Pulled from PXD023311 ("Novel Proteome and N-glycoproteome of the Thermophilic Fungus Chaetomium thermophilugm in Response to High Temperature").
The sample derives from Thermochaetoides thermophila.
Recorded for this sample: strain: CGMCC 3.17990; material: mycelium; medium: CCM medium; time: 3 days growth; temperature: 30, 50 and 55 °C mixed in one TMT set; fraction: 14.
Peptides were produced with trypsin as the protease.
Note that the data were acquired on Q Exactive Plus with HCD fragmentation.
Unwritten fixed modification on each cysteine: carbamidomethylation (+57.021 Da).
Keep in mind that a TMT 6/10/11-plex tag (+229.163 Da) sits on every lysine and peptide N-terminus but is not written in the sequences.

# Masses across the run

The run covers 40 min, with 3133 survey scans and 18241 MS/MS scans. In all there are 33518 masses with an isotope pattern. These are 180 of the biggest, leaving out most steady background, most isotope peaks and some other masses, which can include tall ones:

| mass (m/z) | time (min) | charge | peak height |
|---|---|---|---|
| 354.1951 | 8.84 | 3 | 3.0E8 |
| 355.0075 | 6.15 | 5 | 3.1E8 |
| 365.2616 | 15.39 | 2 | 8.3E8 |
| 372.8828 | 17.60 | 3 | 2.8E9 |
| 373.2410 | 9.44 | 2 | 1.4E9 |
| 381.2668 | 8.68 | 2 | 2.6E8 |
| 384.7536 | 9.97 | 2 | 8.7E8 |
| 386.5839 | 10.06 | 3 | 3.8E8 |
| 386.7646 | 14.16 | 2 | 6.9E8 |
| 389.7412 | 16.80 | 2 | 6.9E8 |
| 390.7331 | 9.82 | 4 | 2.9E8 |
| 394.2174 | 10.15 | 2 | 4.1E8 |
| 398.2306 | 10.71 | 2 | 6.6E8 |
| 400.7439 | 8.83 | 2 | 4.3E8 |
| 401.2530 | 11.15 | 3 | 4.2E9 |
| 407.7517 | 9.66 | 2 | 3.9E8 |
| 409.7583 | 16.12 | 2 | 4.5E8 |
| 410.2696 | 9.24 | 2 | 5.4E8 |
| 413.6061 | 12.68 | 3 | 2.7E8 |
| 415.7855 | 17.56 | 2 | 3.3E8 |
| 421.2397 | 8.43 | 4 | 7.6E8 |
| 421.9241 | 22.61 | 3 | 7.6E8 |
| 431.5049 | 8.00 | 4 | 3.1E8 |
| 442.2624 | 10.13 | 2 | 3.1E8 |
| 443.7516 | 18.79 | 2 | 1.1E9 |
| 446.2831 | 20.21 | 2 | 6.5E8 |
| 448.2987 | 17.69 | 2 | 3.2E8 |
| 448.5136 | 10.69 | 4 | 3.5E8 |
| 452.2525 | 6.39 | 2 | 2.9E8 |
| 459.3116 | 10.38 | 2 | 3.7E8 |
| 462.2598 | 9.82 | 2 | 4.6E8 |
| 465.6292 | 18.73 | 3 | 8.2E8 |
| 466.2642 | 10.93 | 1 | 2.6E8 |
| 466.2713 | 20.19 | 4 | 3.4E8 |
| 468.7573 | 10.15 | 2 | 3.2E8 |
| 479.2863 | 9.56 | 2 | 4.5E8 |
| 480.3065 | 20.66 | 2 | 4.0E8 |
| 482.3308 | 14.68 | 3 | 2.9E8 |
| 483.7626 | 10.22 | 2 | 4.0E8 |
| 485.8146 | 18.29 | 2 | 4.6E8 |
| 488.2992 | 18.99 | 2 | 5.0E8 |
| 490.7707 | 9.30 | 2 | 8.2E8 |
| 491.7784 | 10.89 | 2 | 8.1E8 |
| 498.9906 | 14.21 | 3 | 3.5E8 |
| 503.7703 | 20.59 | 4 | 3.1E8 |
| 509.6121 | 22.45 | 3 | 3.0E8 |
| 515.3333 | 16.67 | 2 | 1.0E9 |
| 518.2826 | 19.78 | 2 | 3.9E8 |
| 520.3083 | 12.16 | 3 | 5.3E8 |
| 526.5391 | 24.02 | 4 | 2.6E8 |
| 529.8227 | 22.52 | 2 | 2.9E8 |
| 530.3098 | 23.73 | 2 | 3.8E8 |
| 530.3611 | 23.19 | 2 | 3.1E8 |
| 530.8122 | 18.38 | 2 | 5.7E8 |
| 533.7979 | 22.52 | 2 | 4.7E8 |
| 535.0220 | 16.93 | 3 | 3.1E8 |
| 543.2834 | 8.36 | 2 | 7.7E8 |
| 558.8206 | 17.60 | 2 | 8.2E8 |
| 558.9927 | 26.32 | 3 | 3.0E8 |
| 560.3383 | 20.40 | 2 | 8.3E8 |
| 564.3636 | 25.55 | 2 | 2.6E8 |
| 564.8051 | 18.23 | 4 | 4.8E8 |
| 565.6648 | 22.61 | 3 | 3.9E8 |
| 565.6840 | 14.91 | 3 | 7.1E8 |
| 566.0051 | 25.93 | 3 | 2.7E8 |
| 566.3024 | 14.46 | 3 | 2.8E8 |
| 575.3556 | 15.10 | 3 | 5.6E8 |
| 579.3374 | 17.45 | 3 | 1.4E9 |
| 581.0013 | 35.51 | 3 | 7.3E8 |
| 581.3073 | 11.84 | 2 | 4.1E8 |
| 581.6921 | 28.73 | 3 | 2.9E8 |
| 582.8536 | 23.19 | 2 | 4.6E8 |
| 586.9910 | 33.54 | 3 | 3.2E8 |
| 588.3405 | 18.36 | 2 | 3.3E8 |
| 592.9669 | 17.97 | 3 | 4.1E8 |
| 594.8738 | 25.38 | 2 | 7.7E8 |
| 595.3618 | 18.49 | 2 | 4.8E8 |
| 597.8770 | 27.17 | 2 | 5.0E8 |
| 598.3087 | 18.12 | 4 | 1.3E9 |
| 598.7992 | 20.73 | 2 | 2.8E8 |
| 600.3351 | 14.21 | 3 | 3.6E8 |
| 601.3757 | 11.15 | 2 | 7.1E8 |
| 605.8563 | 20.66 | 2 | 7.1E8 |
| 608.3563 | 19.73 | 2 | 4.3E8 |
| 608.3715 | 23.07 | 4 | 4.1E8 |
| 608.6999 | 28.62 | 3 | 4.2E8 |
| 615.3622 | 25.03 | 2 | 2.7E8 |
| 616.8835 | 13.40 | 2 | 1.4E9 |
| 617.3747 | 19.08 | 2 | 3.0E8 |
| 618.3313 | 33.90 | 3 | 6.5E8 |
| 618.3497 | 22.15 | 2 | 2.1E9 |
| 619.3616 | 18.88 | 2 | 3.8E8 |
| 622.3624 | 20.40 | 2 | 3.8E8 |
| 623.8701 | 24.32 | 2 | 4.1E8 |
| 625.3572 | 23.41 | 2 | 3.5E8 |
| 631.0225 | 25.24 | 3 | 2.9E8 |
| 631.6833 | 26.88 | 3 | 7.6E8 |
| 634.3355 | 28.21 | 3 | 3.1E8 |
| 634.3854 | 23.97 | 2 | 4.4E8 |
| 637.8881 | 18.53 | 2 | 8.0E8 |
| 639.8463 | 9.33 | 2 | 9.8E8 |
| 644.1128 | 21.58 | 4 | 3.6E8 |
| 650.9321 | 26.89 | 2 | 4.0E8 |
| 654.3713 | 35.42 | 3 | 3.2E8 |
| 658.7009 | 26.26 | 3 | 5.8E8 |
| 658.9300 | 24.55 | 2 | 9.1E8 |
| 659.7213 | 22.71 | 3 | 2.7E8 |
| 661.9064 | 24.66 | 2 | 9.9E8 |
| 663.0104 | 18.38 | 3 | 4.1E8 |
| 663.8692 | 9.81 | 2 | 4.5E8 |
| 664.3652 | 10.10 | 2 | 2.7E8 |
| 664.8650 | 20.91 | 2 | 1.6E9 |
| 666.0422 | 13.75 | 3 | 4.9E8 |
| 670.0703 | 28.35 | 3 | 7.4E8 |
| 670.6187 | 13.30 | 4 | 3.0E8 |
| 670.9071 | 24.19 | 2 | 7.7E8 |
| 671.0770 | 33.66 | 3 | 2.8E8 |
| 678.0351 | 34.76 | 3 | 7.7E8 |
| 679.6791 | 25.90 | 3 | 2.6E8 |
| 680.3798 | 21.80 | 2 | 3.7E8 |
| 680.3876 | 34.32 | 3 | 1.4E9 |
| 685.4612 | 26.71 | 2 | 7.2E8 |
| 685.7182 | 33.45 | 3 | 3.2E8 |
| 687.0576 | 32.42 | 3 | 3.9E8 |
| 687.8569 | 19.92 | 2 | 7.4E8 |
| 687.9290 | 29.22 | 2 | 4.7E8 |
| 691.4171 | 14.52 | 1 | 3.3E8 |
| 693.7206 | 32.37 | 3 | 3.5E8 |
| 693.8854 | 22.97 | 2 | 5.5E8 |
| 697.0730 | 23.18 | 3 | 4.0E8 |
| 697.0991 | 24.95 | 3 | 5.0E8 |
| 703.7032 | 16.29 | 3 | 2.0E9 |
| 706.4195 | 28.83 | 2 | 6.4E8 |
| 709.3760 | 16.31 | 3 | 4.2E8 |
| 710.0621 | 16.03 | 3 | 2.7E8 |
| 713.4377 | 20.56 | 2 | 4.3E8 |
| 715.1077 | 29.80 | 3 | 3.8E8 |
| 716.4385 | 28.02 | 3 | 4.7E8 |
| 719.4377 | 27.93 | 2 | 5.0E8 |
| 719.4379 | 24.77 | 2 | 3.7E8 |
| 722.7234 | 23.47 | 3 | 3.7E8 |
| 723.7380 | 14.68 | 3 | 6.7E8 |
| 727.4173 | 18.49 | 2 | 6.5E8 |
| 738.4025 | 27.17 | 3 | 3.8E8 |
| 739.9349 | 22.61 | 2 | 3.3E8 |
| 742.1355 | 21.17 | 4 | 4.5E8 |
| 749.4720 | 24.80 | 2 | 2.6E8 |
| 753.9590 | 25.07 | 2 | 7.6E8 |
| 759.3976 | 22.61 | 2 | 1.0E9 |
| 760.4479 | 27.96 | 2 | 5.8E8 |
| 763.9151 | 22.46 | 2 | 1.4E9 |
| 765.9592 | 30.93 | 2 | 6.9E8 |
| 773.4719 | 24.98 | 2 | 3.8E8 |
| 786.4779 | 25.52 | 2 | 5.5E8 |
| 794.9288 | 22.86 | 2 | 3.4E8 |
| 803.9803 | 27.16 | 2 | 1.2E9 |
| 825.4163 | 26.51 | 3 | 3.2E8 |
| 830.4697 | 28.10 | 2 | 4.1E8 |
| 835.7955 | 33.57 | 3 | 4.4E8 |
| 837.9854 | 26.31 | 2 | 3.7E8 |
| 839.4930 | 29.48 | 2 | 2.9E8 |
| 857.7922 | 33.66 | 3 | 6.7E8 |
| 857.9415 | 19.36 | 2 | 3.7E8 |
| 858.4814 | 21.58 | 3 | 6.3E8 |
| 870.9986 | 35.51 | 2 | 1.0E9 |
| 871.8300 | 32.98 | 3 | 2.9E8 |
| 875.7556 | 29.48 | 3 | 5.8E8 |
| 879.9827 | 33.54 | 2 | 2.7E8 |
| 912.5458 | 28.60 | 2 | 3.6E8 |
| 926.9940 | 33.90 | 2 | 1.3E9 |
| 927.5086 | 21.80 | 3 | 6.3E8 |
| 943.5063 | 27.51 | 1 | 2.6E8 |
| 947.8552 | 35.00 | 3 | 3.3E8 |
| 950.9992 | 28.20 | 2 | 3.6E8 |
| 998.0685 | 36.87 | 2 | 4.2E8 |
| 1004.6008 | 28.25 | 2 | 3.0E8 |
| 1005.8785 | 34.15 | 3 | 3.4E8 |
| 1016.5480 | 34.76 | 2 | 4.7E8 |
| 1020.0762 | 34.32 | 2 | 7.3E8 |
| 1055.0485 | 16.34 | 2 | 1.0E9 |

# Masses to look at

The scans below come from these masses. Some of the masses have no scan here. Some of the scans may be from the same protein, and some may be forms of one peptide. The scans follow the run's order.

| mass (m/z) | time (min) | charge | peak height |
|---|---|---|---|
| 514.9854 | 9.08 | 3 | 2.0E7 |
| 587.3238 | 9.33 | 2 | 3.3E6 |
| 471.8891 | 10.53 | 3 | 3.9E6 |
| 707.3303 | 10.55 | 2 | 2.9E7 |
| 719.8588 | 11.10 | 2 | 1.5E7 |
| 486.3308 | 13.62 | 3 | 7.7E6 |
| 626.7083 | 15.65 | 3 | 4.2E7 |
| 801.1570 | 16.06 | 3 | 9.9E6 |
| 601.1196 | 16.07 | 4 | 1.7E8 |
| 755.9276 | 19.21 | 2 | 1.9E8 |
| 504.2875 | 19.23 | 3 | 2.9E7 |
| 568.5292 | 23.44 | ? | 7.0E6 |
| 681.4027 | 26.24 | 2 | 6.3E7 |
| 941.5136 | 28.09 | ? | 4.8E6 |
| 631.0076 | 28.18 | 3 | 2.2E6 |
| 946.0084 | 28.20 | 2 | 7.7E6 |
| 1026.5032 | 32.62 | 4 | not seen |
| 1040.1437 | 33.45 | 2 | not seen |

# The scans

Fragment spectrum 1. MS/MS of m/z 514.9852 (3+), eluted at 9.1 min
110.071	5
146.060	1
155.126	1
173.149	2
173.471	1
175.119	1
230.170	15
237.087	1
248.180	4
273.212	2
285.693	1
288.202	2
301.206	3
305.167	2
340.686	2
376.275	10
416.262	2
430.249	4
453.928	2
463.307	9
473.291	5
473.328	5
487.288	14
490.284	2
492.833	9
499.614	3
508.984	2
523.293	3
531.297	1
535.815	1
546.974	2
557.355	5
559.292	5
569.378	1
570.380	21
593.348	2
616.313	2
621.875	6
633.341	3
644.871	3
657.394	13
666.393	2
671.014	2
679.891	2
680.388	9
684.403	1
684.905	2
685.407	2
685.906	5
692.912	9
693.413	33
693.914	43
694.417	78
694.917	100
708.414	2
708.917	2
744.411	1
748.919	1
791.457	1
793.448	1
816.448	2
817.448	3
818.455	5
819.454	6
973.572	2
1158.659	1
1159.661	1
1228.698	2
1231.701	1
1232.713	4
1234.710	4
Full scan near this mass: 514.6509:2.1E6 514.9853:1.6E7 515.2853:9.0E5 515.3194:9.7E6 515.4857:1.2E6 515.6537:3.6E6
Candidate: AEEGKPPK (very high, 99%)
From: 60S ribosomal protein L4-like protein (CTHT_0061540, G0SFC3, Chaetomium thermophilum)
Explained peaks: 376.28 -> y1, 473.33 -> y2, 570.38 -> y3, 285.69 -> y3++, 492.83 -> y5++, 557.36 -> y6++, 621.88 -> y7++, 301.21 -> b1, 430.25 -> b2, 559.29 -> b3, 616.31 -> b4, 973.57 -> b5, 487.29 -> b5++, 535.82 -> b6++, 273.21 -> a1, 531.30 -> a3, 508.98 -> precursor-H2O+++, 230.17 -> whole tag

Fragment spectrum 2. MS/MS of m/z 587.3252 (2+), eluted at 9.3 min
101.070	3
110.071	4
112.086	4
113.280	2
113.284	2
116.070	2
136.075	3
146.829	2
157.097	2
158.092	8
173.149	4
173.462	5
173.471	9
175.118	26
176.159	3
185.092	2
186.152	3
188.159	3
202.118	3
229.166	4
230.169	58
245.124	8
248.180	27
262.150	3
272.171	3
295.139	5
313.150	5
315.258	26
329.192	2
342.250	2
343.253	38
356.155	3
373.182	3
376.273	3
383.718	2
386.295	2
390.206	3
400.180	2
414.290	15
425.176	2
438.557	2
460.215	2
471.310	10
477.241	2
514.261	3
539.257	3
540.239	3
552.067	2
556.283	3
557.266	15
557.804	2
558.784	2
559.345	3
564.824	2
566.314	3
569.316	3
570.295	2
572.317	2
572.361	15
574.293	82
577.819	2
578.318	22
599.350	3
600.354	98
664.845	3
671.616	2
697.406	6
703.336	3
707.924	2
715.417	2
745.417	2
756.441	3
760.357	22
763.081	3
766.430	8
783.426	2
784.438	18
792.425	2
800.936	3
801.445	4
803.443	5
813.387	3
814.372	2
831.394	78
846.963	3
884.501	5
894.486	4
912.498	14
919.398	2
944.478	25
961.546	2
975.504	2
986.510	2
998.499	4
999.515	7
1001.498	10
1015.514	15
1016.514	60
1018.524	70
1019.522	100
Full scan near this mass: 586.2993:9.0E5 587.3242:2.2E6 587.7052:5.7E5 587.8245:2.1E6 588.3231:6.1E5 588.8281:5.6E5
Candidate: IAGEPSQSR (very high, 99%)
From: Putative phosphate metabolism protein (CTHT_0037950, G0S887, Chaetomium thermophilum)
Explained peaks: 175.12 -> y1, 262.15 -> y2, 390.21 -> y3, 477.24 -> y4, 574.29 -> y5, 703.34 -> y6, 760.36 -> y7, 831.39 -> y8, 343.25 -> b1, 414.29 -> b2, 471.31 -> b3, 600.35 -> b4, 697.41 -> b5, 784.44 -> b6, 912.50 -> b7, 158.09 -> y1-NH3, 245.12 -> y2-NH3, 373.18 -> y3-NH3, 460.22 -> y4-NH3, 556.28 -> y5-H2O, 557.27 -> y5-NH3, 813.39 -> y8-H2O, 814.37 -> y8-NH3, 766.43 -> b6-H2O, 894.49 -> b7-H2O, 315.26 -> a1, 386.30 -> a2, 572.36 -> a4, 756.44 -> a6, 884.50 -> a7, 578.32 -> precursor-H2O++, 157.10 -> int PS-CO, 185.09 -> int PS, 295.14 -> int PSQ-H2O, 313.15 -> int PSQ, 400.18 -> int PSQS, 101.07 -> imm. Q, 112.09 -> imm. R-NH3, 230.17 -> whole tag

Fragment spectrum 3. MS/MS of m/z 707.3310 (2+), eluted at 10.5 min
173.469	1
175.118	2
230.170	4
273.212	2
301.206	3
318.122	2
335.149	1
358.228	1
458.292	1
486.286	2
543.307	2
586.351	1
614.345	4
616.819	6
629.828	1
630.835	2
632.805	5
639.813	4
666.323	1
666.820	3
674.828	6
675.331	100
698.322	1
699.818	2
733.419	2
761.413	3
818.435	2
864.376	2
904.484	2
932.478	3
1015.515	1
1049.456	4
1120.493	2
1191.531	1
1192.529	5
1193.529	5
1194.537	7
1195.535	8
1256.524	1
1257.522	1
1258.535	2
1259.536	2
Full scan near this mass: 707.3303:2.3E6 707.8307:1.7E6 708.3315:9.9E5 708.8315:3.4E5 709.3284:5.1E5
Candidate: AGQGAFGNM[Oxidation]CR (high, 90%)
From: 60S ribosomal protein L4-like protein (CTHT_0061540, G0SFC3, Chaetomium thermophilum)
Explained peaks: 175.12 -> y1, 335.15 -> y2, 301.21 -> b1, 358.23 -> b2, 486.29 -> b3, 543.31 -> b4, 614.35 -> b5, 761.41 -> b6, 818.44 -> b7, 932.48 -> b8, 318.12 -> y2-NH3, 864.38 -> y8-CH4SO, 1049.46 -> y10-CH4SO, 1015.52 -> b9-CH4SO, 273.21 -> a1, 458.29 -> a3, 586.35 -> a5, 733.42 -> a6, 904.48 -> a8, 675.33 -> precursor-CH4SO++, 698.32 -> precursor-H2O++, 230.17 -> whole tag

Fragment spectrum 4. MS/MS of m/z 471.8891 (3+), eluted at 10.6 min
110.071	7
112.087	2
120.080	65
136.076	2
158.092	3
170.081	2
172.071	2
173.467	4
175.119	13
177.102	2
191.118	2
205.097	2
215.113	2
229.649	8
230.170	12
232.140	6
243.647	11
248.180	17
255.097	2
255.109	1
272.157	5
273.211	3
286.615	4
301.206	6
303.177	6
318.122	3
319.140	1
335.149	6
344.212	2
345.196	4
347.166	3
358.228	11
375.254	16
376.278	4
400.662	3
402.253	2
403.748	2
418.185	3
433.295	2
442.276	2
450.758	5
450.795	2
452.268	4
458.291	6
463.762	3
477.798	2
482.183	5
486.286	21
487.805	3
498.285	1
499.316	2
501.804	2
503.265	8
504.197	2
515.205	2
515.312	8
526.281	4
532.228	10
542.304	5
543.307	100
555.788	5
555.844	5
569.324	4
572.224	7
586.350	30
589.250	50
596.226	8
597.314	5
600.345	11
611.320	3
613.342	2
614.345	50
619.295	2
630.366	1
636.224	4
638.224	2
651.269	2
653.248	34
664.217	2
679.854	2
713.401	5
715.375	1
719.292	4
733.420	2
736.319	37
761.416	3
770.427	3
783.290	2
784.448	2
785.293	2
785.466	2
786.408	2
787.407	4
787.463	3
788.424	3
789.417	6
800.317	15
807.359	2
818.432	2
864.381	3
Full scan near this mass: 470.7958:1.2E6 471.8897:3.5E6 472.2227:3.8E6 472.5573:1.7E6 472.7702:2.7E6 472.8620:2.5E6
Same neutral mass as scan 3, at another charge and at about the same time. The peaks in common include scan 3's b2, b3, b4, b5, b6, b7, y1 and y2.
Candidate: AGQGAFGNM[Oxidation]CR (very high, 99%)
From: 60S ribosomal protein L4-like protein (CTHT_0061540, G0SFC3, Chaetomium thermophilum)
Explained peaks: 175.12 -> y1, 335.15 -> y2, 482.18 -> y3, 596.23 -> y4, 653.25 -> y5, 800.32 -> y6, 400.66 -> y6++, 301.21 -> b1, 358.23 -> b2, 486.29 -> b3, 543.31 -> b4, 614.35 -> b5, 761.42 -> b6, 818.43 -> b7, 158.09 -> y1-NH3, 318.12 -> y2-NH3, 418.19 -> y3-CH4SO, 532.23 -> y4-CH4SO, 589.25 -> y5-CH4SO, 636.22 -> y5-NH3, 736.32 -> y6-CH4SO, 783.29 -> y6-NH3, 807.36 -> y7-CH4SO, 864.38 -> y8-CH4SO, 526.28 -> b4-NH3, 597.31 -> b5-NH3, 273.21 -> a1, 458.29 -> a3, 515.31 -> a4, 586.35 -> a5, 733.42 -> a6, 172.07 -> int GN, 177.10 -> int FG-CO, 205.10 -> int FG, 319.14 -> int FGN, 112.09 -> imm. R-NH3, 120.08 -> imm. F, 230.17 -> whole tag

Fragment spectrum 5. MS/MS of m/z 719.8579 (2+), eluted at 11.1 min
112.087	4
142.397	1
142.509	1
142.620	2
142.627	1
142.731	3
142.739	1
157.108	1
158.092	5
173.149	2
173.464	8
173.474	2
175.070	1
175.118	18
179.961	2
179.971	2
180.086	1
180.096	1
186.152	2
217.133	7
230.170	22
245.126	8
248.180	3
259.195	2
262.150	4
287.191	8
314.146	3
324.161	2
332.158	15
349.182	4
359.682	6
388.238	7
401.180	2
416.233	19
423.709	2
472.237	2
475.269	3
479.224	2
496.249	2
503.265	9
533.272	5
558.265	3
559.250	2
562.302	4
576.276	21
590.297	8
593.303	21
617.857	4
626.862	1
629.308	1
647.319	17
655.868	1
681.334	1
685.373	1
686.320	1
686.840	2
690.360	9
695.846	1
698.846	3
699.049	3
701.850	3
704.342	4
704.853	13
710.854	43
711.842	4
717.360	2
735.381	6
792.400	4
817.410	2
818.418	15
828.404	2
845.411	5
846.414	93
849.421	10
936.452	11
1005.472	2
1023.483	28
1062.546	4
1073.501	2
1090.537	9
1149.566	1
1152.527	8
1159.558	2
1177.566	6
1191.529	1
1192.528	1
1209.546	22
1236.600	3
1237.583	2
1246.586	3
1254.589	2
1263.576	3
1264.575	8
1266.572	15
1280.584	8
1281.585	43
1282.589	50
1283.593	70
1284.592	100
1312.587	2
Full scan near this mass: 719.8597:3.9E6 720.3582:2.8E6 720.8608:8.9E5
Candidate: GESSGAQPFSSR (very high, 99%)
From: non-specific serine/threonine protein kinase (CTHT_0073340, G0SHT9, Chaetomium thermophilum)
Explained peaks: 175.12 -> y1, 262.15 -> y2, 349.18 -> y3, 496.25 -> y4, 593.30 -> y5, 792.40 -> y7, 849.42 -> y8, 936.45 -> y9, 1023.48 -> y10, 1152.53 -> y11, 287.19 -> b1, 416.23 -> b2, 503.27 -> b3, 590.30 -> b4, 647.32 -> b5, 846.41 -> b7, 1090.54 -> b9, 1177.57 -> b10, 157.11 -> y1-H2O, 158.09 -> y1-NH3, 245.13 -> y2-NH3, 332.16 -> y3-NH3, 479.22 -> y4-NH3, 576.28 -> y5-NH3, 1005.47 -> y10-H2O, 629.31 -> b5-H2O, 828.40 -> b7-H2O, 1073.50 -> b9-NH3, 1159.56 -> b10-H2O, 1246.59 -> b11-H2O, 259.20 -> a1, 388.24 -> a2, 475.27 -> a3, 562.30 -> a4, 818.42 -> a7, 1062.55 -> a9, 1149.57 -> a10, 710.85 -> precursor-H2O++, 175.07 -> int SS, 112.09 -> imm. R-NH3, 230.17 -> whole tag

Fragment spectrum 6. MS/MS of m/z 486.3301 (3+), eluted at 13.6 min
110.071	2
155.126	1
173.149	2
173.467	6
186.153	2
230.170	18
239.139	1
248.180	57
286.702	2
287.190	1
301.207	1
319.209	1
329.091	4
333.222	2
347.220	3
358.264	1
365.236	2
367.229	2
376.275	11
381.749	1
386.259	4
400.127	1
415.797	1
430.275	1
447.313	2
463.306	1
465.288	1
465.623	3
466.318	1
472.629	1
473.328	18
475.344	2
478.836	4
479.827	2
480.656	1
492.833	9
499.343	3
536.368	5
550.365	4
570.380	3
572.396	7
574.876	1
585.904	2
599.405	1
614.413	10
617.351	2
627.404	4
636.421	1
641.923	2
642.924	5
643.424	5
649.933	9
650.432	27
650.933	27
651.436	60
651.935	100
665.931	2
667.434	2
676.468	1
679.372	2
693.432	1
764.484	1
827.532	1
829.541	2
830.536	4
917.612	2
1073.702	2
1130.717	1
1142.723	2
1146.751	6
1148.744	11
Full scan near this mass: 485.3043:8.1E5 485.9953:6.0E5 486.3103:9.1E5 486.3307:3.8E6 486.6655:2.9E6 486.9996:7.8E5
Candidate: GVLQKPK (high, 90%)
From: non-specific serine/threonine protein kinase (CTHT_0073340, G0SHT9, Chaetomium thermophilum)
Explained peaks: 376.28 -> y1, 473.33 -> y2, 415.80 -> y3++, 479.83 -> y4++, 536.37 -> y5++, 585.90 -> y6++, 287.19 -> b1, 386.26 -> b2, 499.34 -> b3, 627.40 -> b4, 492.83 -> b5++, 358.26 -> a2, 599.41 -> a4, 480.66 -> precursor-NH3+++, 230.17 -> whole tag

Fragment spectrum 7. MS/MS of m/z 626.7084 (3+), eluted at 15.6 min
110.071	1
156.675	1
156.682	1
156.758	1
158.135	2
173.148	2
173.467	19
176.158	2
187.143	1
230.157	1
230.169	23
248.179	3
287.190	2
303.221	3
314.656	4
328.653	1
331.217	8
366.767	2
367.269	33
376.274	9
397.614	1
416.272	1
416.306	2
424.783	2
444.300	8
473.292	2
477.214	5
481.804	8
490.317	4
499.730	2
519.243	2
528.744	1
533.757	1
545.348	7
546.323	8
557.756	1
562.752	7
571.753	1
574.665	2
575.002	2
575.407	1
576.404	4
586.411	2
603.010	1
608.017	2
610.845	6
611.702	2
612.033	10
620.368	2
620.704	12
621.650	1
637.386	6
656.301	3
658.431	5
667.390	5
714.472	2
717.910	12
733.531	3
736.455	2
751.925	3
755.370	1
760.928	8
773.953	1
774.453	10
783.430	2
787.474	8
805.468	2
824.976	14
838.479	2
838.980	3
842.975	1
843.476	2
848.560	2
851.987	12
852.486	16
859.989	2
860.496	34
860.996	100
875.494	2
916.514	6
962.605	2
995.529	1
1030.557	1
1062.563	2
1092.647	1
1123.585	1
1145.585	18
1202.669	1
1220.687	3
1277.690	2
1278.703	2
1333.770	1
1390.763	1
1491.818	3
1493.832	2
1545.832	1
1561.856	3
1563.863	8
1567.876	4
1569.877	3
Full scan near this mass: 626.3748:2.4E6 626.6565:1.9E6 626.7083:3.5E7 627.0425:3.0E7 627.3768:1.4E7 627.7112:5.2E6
Candidate: TITIEENDKK (very high, 99%)
From: TUG ubiquitin-like domain-containing protein (CTHT_0054180, G0SBN2, Chaetomium thermophilum)
Explained peaks: 376.27 -> y1, 733.53 -> y2, 367.27 -> y2++, 848.56 -> y3, 424.78 -> y3++, 962.61 -> y4, 481.80 -> y4++, 546.32 -> y5++, 1220.69 -> y6, 610.85 -> y6++, 1333.77 -> y7, 667.39 -> y7++, 717.91 -> y8++, 774.45 -> y9++, 331.22 -> b1, 444.30 -> b2, 545.35 -> b3, 658.43 -> b4, 787.47 -> b5, 916.51 -> b6, 1030.56 -> b7, 1145.59 -> b8, 751.93 -> b9++, 416.27 -> y3-NH3++, 473.29 -> y4-NH3++, 1202.67 -> y6-H2O, 303.22 -> a1, 416.31 -> a2, 620.70 -> precursor-H2O+++, 230.17 -> whole tag
Probable second peptide in the scan: ECHVGADGSVFNK, 3+, precursor 626.66. Ions: 490.32 -> y2, 519.24 -> b2, 637.39 -> y3, 656.30 -> b3, 736.46 -> y4, 755.37 -> b4, 995.53 -> y7, 1123.59 -> y9

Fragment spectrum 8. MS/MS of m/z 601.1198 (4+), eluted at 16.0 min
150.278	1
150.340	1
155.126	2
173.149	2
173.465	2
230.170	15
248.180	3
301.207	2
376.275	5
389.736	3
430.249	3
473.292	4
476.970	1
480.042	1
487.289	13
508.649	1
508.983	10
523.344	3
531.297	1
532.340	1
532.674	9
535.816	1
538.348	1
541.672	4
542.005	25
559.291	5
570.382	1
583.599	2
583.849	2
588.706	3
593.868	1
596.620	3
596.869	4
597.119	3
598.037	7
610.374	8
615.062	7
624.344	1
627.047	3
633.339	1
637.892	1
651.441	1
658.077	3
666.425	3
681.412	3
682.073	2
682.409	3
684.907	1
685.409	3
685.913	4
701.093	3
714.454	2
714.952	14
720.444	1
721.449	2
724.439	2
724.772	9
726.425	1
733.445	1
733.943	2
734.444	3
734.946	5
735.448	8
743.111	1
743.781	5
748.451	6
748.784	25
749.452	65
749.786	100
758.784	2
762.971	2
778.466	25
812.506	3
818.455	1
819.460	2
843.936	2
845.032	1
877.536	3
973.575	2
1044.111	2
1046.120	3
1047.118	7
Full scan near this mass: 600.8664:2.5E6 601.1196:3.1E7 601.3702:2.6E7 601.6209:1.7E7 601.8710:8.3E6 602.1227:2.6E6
Against scan 1, the neutral mass is about 858.52 Da heavier. The peaks in common include scan 1's b1, b2, b3, b5, b5++, b6++ and y1. Moved by the same mass, divided by the ion's charge: scan 1's y3++ to 714.95 (y9++ here).
Candidate: AEEGKPPKVPASFK (very high, 99%)
From: 60S ribosomal protein L4-like protein (CTHT_0061540, G0SFC3, Chaetomium thermophilum)
Explained peaks: 376.28 -> y1, 523.34 -> y2, 610.37 -> y3, 681.41 -> y4, 778.47 -> y5, 389.74 -> y5++, 877.54 -> y6, 666.43 -> y8++, 714.95 -> y9++, 476.97 -> y9+++, 615.06 -> y11+++, 658.08 -> y12+++, 701.09 -> y13+++, 301.21 -> b1, 430.25 -> b2, 559.29 -> b3, 973.58 -> b5, 487.29 -> b5++, 535.82 -> b6++, 762.97 -> b8++, 508.98 -> b8+++, 812.51 -> b9++, 542.01 -> b9+++, 598.04 -> b11+++, 627.05 -> b12+++, 531.30 -> a3, 596.62 -> precursor-H2O++++, 596.87 -> precursor-NH3++++, 651.44 -> int PPKV, 230.17 -> whole tag, 597.12 -> precursor-NH3++++ M+1

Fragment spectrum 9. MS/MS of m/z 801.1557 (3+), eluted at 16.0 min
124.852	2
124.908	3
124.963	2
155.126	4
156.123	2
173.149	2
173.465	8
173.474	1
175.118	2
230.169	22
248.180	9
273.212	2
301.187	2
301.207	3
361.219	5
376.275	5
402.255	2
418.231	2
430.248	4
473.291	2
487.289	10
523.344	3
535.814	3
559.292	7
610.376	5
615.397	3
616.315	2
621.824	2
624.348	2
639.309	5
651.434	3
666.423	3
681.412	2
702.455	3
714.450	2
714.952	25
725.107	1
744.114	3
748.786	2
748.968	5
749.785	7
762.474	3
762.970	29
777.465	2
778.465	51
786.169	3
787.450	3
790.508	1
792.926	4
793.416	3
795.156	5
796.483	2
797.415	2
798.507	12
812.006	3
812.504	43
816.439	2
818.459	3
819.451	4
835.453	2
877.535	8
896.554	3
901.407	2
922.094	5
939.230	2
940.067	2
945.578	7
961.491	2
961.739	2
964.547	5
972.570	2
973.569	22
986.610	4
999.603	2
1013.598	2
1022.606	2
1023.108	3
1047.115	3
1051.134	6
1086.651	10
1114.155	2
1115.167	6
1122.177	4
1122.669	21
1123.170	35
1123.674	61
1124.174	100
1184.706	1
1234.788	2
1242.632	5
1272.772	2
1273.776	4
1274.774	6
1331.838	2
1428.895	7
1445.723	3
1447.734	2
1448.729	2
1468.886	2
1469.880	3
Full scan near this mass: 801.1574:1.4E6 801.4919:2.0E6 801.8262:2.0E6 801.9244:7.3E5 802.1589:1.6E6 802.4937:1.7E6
The same neutral mass as scan 8, at another charge and at about the same time. The peaks in common include that scan's y1, y2, y3, y4, y5, y6, y8++ and y9++.
Candidate: AEEGKPPKVPASFK (very high, 99%)
From: 60S ribosomal protein L4-like protein (CTHT_0061540, G0SFC3, Chaetomium thermophilum)
Explained peaks: 376.28 -> y1, 523.34 -> y2, 610.38 -> y3, 681.41 -> y4, 778.47 -> y5, 877.54 -> y6, 1234.79 -> y7, 1331.84 -> y8, 666.42 -> y8++, 1428.90 -> y9, 714.95 -> y9++, 922.09 -> y11++, 986.61 -> y12++, 1051.13 -> y13++, 301.21 -> b1, 430.25 -> b2, 559.29 -> b3, 616.32 -> b4, 973.57 -> b5, 487.29 -> b5++, 535.81 -> b6++, 762.97 -> b8++, 812.50 -> b9++, 896.55 -> b11++, 940.07 -> b12++, 1013.60 -> b13++, 273.21 -> a1, 402.26 -> a2, 945.58 -> a5, 795.16 -> precursor-H2O+++, 651.43 -> int PPKV, 230.17 -> whole tag

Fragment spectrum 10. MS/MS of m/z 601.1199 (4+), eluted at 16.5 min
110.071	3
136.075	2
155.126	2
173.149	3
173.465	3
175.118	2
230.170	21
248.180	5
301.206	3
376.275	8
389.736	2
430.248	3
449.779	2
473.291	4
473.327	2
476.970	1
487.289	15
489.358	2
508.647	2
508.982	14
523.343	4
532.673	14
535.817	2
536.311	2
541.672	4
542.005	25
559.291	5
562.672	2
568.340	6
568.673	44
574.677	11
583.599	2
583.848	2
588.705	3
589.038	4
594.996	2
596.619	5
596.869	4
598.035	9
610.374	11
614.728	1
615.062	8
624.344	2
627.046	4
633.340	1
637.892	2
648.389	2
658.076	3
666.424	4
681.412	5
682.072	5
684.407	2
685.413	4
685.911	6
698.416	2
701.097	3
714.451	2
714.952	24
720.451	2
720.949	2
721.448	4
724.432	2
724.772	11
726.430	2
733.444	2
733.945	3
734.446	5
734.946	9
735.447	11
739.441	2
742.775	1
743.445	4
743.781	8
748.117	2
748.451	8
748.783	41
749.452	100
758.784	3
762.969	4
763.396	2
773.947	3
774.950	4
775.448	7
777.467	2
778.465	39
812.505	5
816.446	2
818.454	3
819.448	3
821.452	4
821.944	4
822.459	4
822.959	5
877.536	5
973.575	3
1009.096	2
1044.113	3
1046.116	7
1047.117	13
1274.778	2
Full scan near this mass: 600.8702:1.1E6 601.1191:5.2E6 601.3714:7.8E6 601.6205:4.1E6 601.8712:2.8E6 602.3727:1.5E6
Same precursor as scan 8. Recurring here: that scan's y5++, y6, y8++, y9++, y9+++, y11+++, y12+++ and y13+++.
Candidate: AEEGKPPKVPASFK (very high, 99%)
From: 60S ribosomal protein L4-like protein (CTHT_0061540, G0SFC3, Chaetomium thermophilum)
Explained peaks: 376.28 -> y1, 523.34 -> y2, 610.37 -> y3, 681.41 -> y4, 778.47 -> y5, 389.74 -> y5++, 877.54 -> y6, 666.42 -> y8++, 714.95 -> y9++, 476.97 -> y9+++, 615.06 -> y11+++, 658.08 -> y12+++, 701.10 -> y13+++, 301.21 -> b1, 430.25 -> b2, 559.29 -> b3, 973.58 -> b5, 487.29 -> b5++, 535.82 -> b6++, 762.97 -> b8++, 508.98 -> b8+++, 812.51 -> b9++, 542.01 -> b9+++, 598.04 -> b11+++, 627.05 -> b12+++, 596.62 -> precursor-H2O++++, 596.87 -> precursor-NH3++++, 230.17 -> whole tag

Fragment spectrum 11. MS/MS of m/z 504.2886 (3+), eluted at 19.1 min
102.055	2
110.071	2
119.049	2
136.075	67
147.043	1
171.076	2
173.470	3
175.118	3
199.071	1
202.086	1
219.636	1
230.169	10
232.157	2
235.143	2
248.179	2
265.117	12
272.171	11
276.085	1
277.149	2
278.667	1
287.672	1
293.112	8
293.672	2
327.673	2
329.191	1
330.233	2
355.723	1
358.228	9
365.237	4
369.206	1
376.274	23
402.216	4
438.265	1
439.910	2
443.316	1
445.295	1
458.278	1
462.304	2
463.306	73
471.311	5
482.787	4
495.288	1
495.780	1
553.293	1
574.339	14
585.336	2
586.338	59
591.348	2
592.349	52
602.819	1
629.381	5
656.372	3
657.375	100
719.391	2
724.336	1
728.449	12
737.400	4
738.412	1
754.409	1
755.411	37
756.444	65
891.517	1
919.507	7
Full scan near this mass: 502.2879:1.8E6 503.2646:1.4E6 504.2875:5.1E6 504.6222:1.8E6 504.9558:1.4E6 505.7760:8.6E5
Candidate: QLDAVYESK (very high, 99%)
From: 60S ribosomal protein L4-like protein (CTHT_0061540, G0SFC3, Chaetomium thermophilum)
Explained peaks: 376.27 -> y1, 463.31 -> y2, 232.16 -> y2++, 592.35 -> y3, 755.41 -> y4, 358.23 -> b1, 471.31 -> b2, 586.34 -> b3, 657.38 -> b4, 756.44 -> b5, 919.51 -> b6, 445.30 -> y2-H2O, 574.34 -> y3-H2O, 287.67 -> y3-H2O++, 737.40 -> y4-H2O, 369.21 -> y4-H2O++, 330.23 -> a1, 443.32 -> a2, 629.38 -> a4, 728.45 -> a5, 891.52 -> a6, 265.12 -> int YE-CO, 293.11 -> int YE, 102.06 -> imm. E, 136.08 -> imm. Y, 230.17 -> whole tag

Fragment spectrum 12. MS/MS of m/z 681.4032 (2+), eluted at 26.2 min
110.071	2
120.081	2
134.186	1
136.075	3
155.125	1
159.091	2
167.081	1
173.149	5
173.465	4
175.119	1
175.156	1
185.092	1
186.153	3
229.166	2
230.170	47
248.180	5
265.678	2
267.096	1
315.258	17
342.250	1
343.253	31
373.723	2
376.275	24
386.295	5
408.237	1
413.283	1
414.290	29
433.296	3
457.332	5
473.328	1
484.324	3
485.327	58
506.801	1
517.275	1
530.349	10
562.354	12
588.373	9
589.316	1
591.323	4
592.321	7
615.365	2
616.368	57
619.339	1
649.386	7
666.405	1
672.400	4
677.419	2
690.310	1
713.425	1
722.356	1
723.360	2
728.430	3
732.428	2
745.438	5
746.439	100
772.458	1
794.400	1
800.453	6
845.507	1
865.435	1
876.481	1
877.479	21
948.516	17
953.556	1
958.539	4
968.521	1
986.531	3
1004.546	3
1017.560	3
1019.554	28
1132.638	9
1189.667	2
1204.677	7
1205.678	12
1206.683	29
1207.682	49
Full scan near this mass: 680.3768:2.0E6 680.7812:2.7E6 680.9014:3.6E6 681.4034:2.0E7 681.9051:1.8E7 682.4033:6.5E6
Candidate: LAAMPSWK (very high, 99%)
From: Amino acid permease/ SLC12A domain-containing protein (CTHT_0001790, G0RZ58, Chaetomium thermophilum)
Explained peaks: 376.28 -> y1, 562.35 -> y2, 649.39 -> y3, 746.44 -> y4, 373.72 -> y4++, 877.48 -> y5, 948.52 -> y6, 1019.55 -> y7, 343.25 -> b1, 414.29 -> b2, 485.33 -> b3, 616.37 -> b4, 713.43 -> b5, 800.45 -> b6, 986.53 -> b7, 728.43 -> y4-H2O, 968.52 -> b7-H2O, 315.26 -> a1, 386.30 -> a2, 457.33 -> a3, 588.37 -> a4, 772.46 -> a6, 958.54 -> a7, 672.40 -> precursor-H2O++, 167.08 -> int PS-H2O, 185.09 -> int PS, 159.09 -> imm. W, 230.17 -> whole tag

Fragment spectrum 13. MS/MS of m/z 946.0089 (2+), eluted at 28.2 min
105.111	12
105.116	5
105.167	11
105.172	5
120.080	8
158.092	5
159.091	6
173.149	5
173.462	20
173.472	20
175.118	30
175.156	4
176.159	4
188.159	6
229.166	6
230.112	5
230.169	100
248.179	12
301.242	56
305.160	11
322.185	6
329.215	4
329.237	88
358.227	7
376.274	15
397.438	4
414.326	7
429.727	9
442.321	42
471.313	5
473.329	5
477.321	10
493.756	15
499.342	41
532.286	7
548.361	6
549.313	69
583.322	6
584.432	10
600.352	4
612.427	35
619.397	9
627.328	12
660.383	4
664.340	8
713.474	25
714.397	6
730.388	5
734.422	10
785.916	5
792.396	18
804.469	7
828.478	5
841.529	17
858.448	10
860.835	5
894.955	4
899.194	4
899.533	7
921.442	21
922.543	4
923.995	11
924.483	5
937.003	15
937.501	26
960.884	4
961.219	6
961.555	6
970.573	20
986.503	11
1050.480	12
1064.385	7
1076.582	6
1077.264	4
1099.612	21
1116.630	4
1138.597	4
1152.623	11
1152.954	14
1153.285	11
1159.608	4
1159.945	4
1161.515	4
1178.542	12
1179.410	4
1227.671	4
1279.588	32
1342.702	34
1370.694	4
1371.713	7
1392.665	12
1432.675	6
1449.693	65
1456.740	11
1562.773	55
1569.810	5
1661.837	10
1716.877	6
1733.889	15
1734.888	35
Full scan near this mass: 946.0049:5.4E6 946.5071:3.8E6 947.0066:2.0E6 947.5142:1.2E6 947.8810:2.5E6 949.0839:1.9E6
Candidate: VIGLTQEEQDNIFR (very high, 99%)
From: Myosin-1 (CTHT_0058670, G0SCX1, Chaetomium thermophilum)
Explained peaks: 175.12 -> y1, 322.19 -> y2, 549.31 -> y4, 664.34 -> y5, 792.40 -> y6, 921.44 -> y7, 1050.48 -> y8, 1178.54 -> y9, 1279.59 -> y10, 1392.67 -> y11, 1449.69 -> y12, 1562.77 -> y13, 329.24 -> b1, 442.32 -> b2, 499.34 -> b3, 612.43 -> b4, 713.47 -> b5, 841.53 -> b6, 970.57 -> b7, 1099.61 -> b8, 1227.67 -> b9, 1342.70 -> b10, 1456.74 -> b11, 1569.81 -> b12, 1716.88 -> b13, 158.09 -> y1-NH3, 305.16 -> y2-NH3, 532.29 -> y4-NH3, 1161.52 -> y9-NH3, 1432.68 -> y12-NH3, 301.24 -> a1, 414.33 -> a2, 584.43 -> a4, 937.00 -> precursor-H2O++, 937.50 -> precursor-NH3++, 230.11 -> int TQ, 120.08 -> imm. F, 230.17 -> whole tag

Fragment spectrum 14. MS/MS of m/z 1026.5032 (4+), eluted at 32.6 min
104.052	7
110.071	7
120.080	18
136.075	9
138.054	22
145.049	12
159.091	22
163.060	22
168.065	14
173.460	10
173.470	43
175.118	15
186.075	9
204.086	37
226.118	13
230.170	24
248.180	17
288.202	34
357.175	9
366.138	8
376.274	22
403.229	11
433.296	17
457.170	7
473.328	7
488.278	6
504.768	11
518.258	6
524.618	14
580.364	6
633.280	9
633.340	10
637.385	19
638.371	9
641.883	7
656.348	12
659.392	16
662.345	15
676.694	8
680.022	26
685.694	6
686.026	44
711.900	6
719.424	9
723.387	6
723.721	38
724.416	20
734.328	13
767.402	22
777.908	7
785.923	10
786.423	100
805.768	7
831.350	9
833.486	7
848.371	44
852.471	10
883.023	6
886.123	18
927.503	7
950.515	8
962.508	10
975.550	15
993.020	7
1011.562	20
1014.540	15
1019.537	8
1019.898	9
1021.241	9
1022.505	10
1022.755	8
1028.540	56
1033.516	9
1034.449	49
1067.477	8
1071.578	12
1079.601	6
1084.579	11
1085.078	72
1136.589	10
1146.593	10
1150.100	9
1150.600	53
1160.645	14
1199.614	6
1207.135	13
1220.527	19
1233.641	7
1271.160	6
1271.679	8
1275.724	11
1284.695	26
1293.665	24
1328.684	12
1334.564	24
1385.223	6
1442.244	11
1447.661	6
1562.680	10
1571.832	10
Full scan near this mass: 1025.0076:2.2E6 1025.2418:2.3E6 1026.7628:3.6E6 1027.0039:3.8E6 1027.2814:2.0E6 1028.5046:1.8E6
Candidate: KEGSDDRPIDPGATSALMIQDLNWWNTDDDIR (very high, 99%)
From: RRM domain-containing protein (CTHT_0013150, G0S1C9, Chaetomium thermophilum)
Explained peaks: 175.12 -> y1, 288.20 -> y2, 403.23 -> y3, 518.26 -> y4, 633.28 -> y5, 734.33 -> y6, 848.37 -> y7, 1034.45 -> y8, 1220.53 -> y9, 1334.56 -> y10, 1447.66 -> y11, 1562.68 -> y12, 975.55 -> b5, 488.28 -> b5++, 1571.83 -> b10, 786.42 -> b10++, 524.62 -> b10+++, 633.34 -> b14+++, 993.02 -> b15++, 662.35 -> b15+++, 1028.54 -> b16++, 686.03 -> b16+++, 1085.08 -> b17++, 723.72 -> b17+++, 1150.60 -> b18++, 767.40 -> b18+++, 1207.14 -> b19++, 1271.16 -> b20++, 1328.68 -> b21++, 886.12 -> b21+++, 1385.22 -> b22++, 1442.24 -> b23++, 831.35 -> y7-NH3, 777.91 -> b10-NH3++, 1019.54 -> b16-H2O++, 226.12 -> int PGA, 357.18 -> int IQD, 104.05 -> imm. M, 159.09 -> imm. W, 230.17 -> whole tag

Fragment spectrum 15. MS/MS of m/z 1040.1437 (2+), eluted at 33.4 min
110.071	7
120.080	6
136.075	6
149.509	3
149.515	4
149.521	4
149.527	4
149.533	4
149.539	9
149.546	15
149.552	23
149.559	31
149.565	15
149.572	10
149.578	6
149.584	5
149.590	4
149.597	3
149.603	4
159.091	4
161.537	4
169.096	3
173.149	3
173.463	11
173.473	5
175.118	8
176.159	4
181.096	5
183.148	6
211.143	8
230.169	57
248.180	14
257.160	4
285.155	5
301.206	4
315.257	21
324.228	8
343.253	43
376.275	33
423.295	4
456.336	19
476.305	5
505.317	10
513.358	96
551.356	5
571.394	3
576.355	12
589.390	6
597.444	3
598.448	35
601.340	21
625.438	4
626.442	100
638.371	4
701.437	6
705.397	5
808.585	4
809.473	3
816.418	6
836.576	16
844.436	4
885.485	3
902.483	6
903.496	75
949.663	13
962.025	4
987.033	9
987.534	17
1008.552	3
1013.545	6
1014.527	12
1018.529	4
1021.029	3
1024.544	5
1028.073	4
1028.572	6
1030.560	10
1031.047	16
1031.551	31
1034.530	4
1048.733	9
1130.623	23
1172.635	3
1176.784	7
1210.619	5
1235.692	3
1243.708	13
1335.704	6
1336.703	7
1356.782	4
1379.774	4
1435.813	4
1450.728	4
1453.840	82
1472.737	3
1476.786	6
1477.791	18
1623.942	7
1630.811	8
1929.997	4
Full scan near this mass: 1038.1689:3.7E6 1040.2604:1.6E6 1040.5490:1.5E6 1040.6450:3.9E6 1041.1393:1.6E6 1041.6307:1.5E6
Candidate: LLGIPIIVQPTEAEK (very high, 99%)
From: RNA splicing factor (Pad-1)-like protein (CTHT_0006960, G0RYJ9, Chaetomium thermophilum)
Explained peaks: 376.28 -> y1, 505.32 -> y2, 576.36 -> y3, 705.40 -> y4, 903.50 -> y6, 1031.55 -> y7, 1130.62 -> y8, 1243.71 -> y9, 1356.78 -> y10, 1453.84 -> y11, 1623.94 -> y13, 343.25 -> b1, 456.34 -> b2, 513.36 -> b3, 626.44 -> b4, 836.58 -> b6, 949.66 -> b7, 1048.73 -> b8, 1176.78 -> b9, 885.49 -> y6-H2O, 1013.55 -> y7-H2O, 1014.53 -> y7-NH3, 315.26 -> a1, 598.45 -> a4, 808.59 -> a6, 183.15 -> int IP-CO, 211.14 -> int IP, 324.23 -> int IPI, 423.30 -> int PIIV, 551.36 -> int PIIVQ, 230.17 -> whole tag

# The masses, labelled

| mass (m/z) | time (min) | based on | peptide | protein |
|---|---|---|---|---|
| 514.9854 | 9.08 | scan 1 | AEEGKPPK | 60S ribosomal protein L4-like protein (G0SFC3) |
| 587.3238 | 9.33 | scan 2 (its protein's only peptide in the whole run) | IAGEPSQSR | Putative phosphate metabolism protein (G0S887) (rests on one peptide) |
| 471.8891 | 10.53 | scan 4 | AGQGAFGNM[Oxidation]CR | 60S ribosomal protein L4-like protein (G0SFC3) |
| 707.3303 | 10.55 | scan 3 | AGQGAFGNM[Oxidation]CR | 60S ribosomal protein L4-like protein (G0SFC3) |
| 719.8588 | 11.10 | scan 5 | GESSGAQPFSSR | non-specific serine/threonine protein kinase (G0SHT9) |
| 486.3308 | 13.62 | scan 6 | GVLQKPK | non-specific serine/threonine protein kinase (G0SHT9) |
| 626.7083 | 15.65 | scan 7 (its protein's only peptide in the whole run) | TITIEENDKK | TUG ubiquitin-like domain-containing protein (G0SBN2) (rests on one peptide) |
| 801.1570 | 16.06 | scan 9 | AEEGKPPKVPASFK | 60S ribosomal protein L4-like protein (G0SFC3) |
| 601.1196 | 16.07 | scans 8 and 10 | AEEGKPPKVPASFK | 60S ribosomal protein L4-like protein (G0SFC3) |
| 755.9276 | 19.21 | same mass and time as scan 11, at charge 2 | QLDAVYESK | 60S ribosomal protein L4-like protein (G0SFC3) |
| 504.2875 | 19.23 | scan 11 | QLDAVYESK | 60S ribosomal protein L4-like protein (G0SFC3) |
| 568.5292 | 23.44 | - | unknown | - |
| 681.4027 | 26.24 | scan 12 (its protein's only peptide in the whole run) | LAAMPSWK | Amino acid permease/ SLC12A domain-containing protein (G0RZ58) (rests on one peptide) |
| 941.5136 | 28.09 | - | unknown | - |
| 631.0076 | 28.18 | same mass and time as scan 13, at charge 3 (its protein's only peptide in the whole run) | VIGLTQEEQDNIFR | Myosin-1 (G0SCX1) (rests on one peptide) |
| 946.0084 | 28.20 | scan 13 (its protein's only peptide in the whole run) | VIGLTQEEQDNIFR | Myosin-1 (G0SCX1) (rests on one peptide) |
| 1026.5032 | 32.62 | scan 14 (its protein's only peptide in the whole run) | KEGSDDRPIDPGATSALMIQDLNWWNTDDDIR | RRM domain-containing protein (G0S1C9) (rests on one peptide) |
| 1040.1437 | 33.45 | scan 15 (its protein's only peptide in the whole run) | LLGIPIIVQPTEAEK | RNA splicing factor (Pad-1)-like protein (G0RYJ9) (rests on one peptide) |

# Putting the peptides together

- Scans 1, 3, 4, 8, 9, 10 and 11: 4 peptides of 60S ribosomal protein L4-like protein (CTHT_0061540, G0SFC3, Chaetomium thermophilum). These scans cover residues 86-96, 264-272 and 346-359 of its 365 residues.
- Scans 5 and 6: 2 peptides of non-specific serine/threonine protein kinase (CTHT_0073340, G0SHT9, Chaetomium thermophilum). These scans cover residues 569-580 and 1020-1026 of its 1063 residues.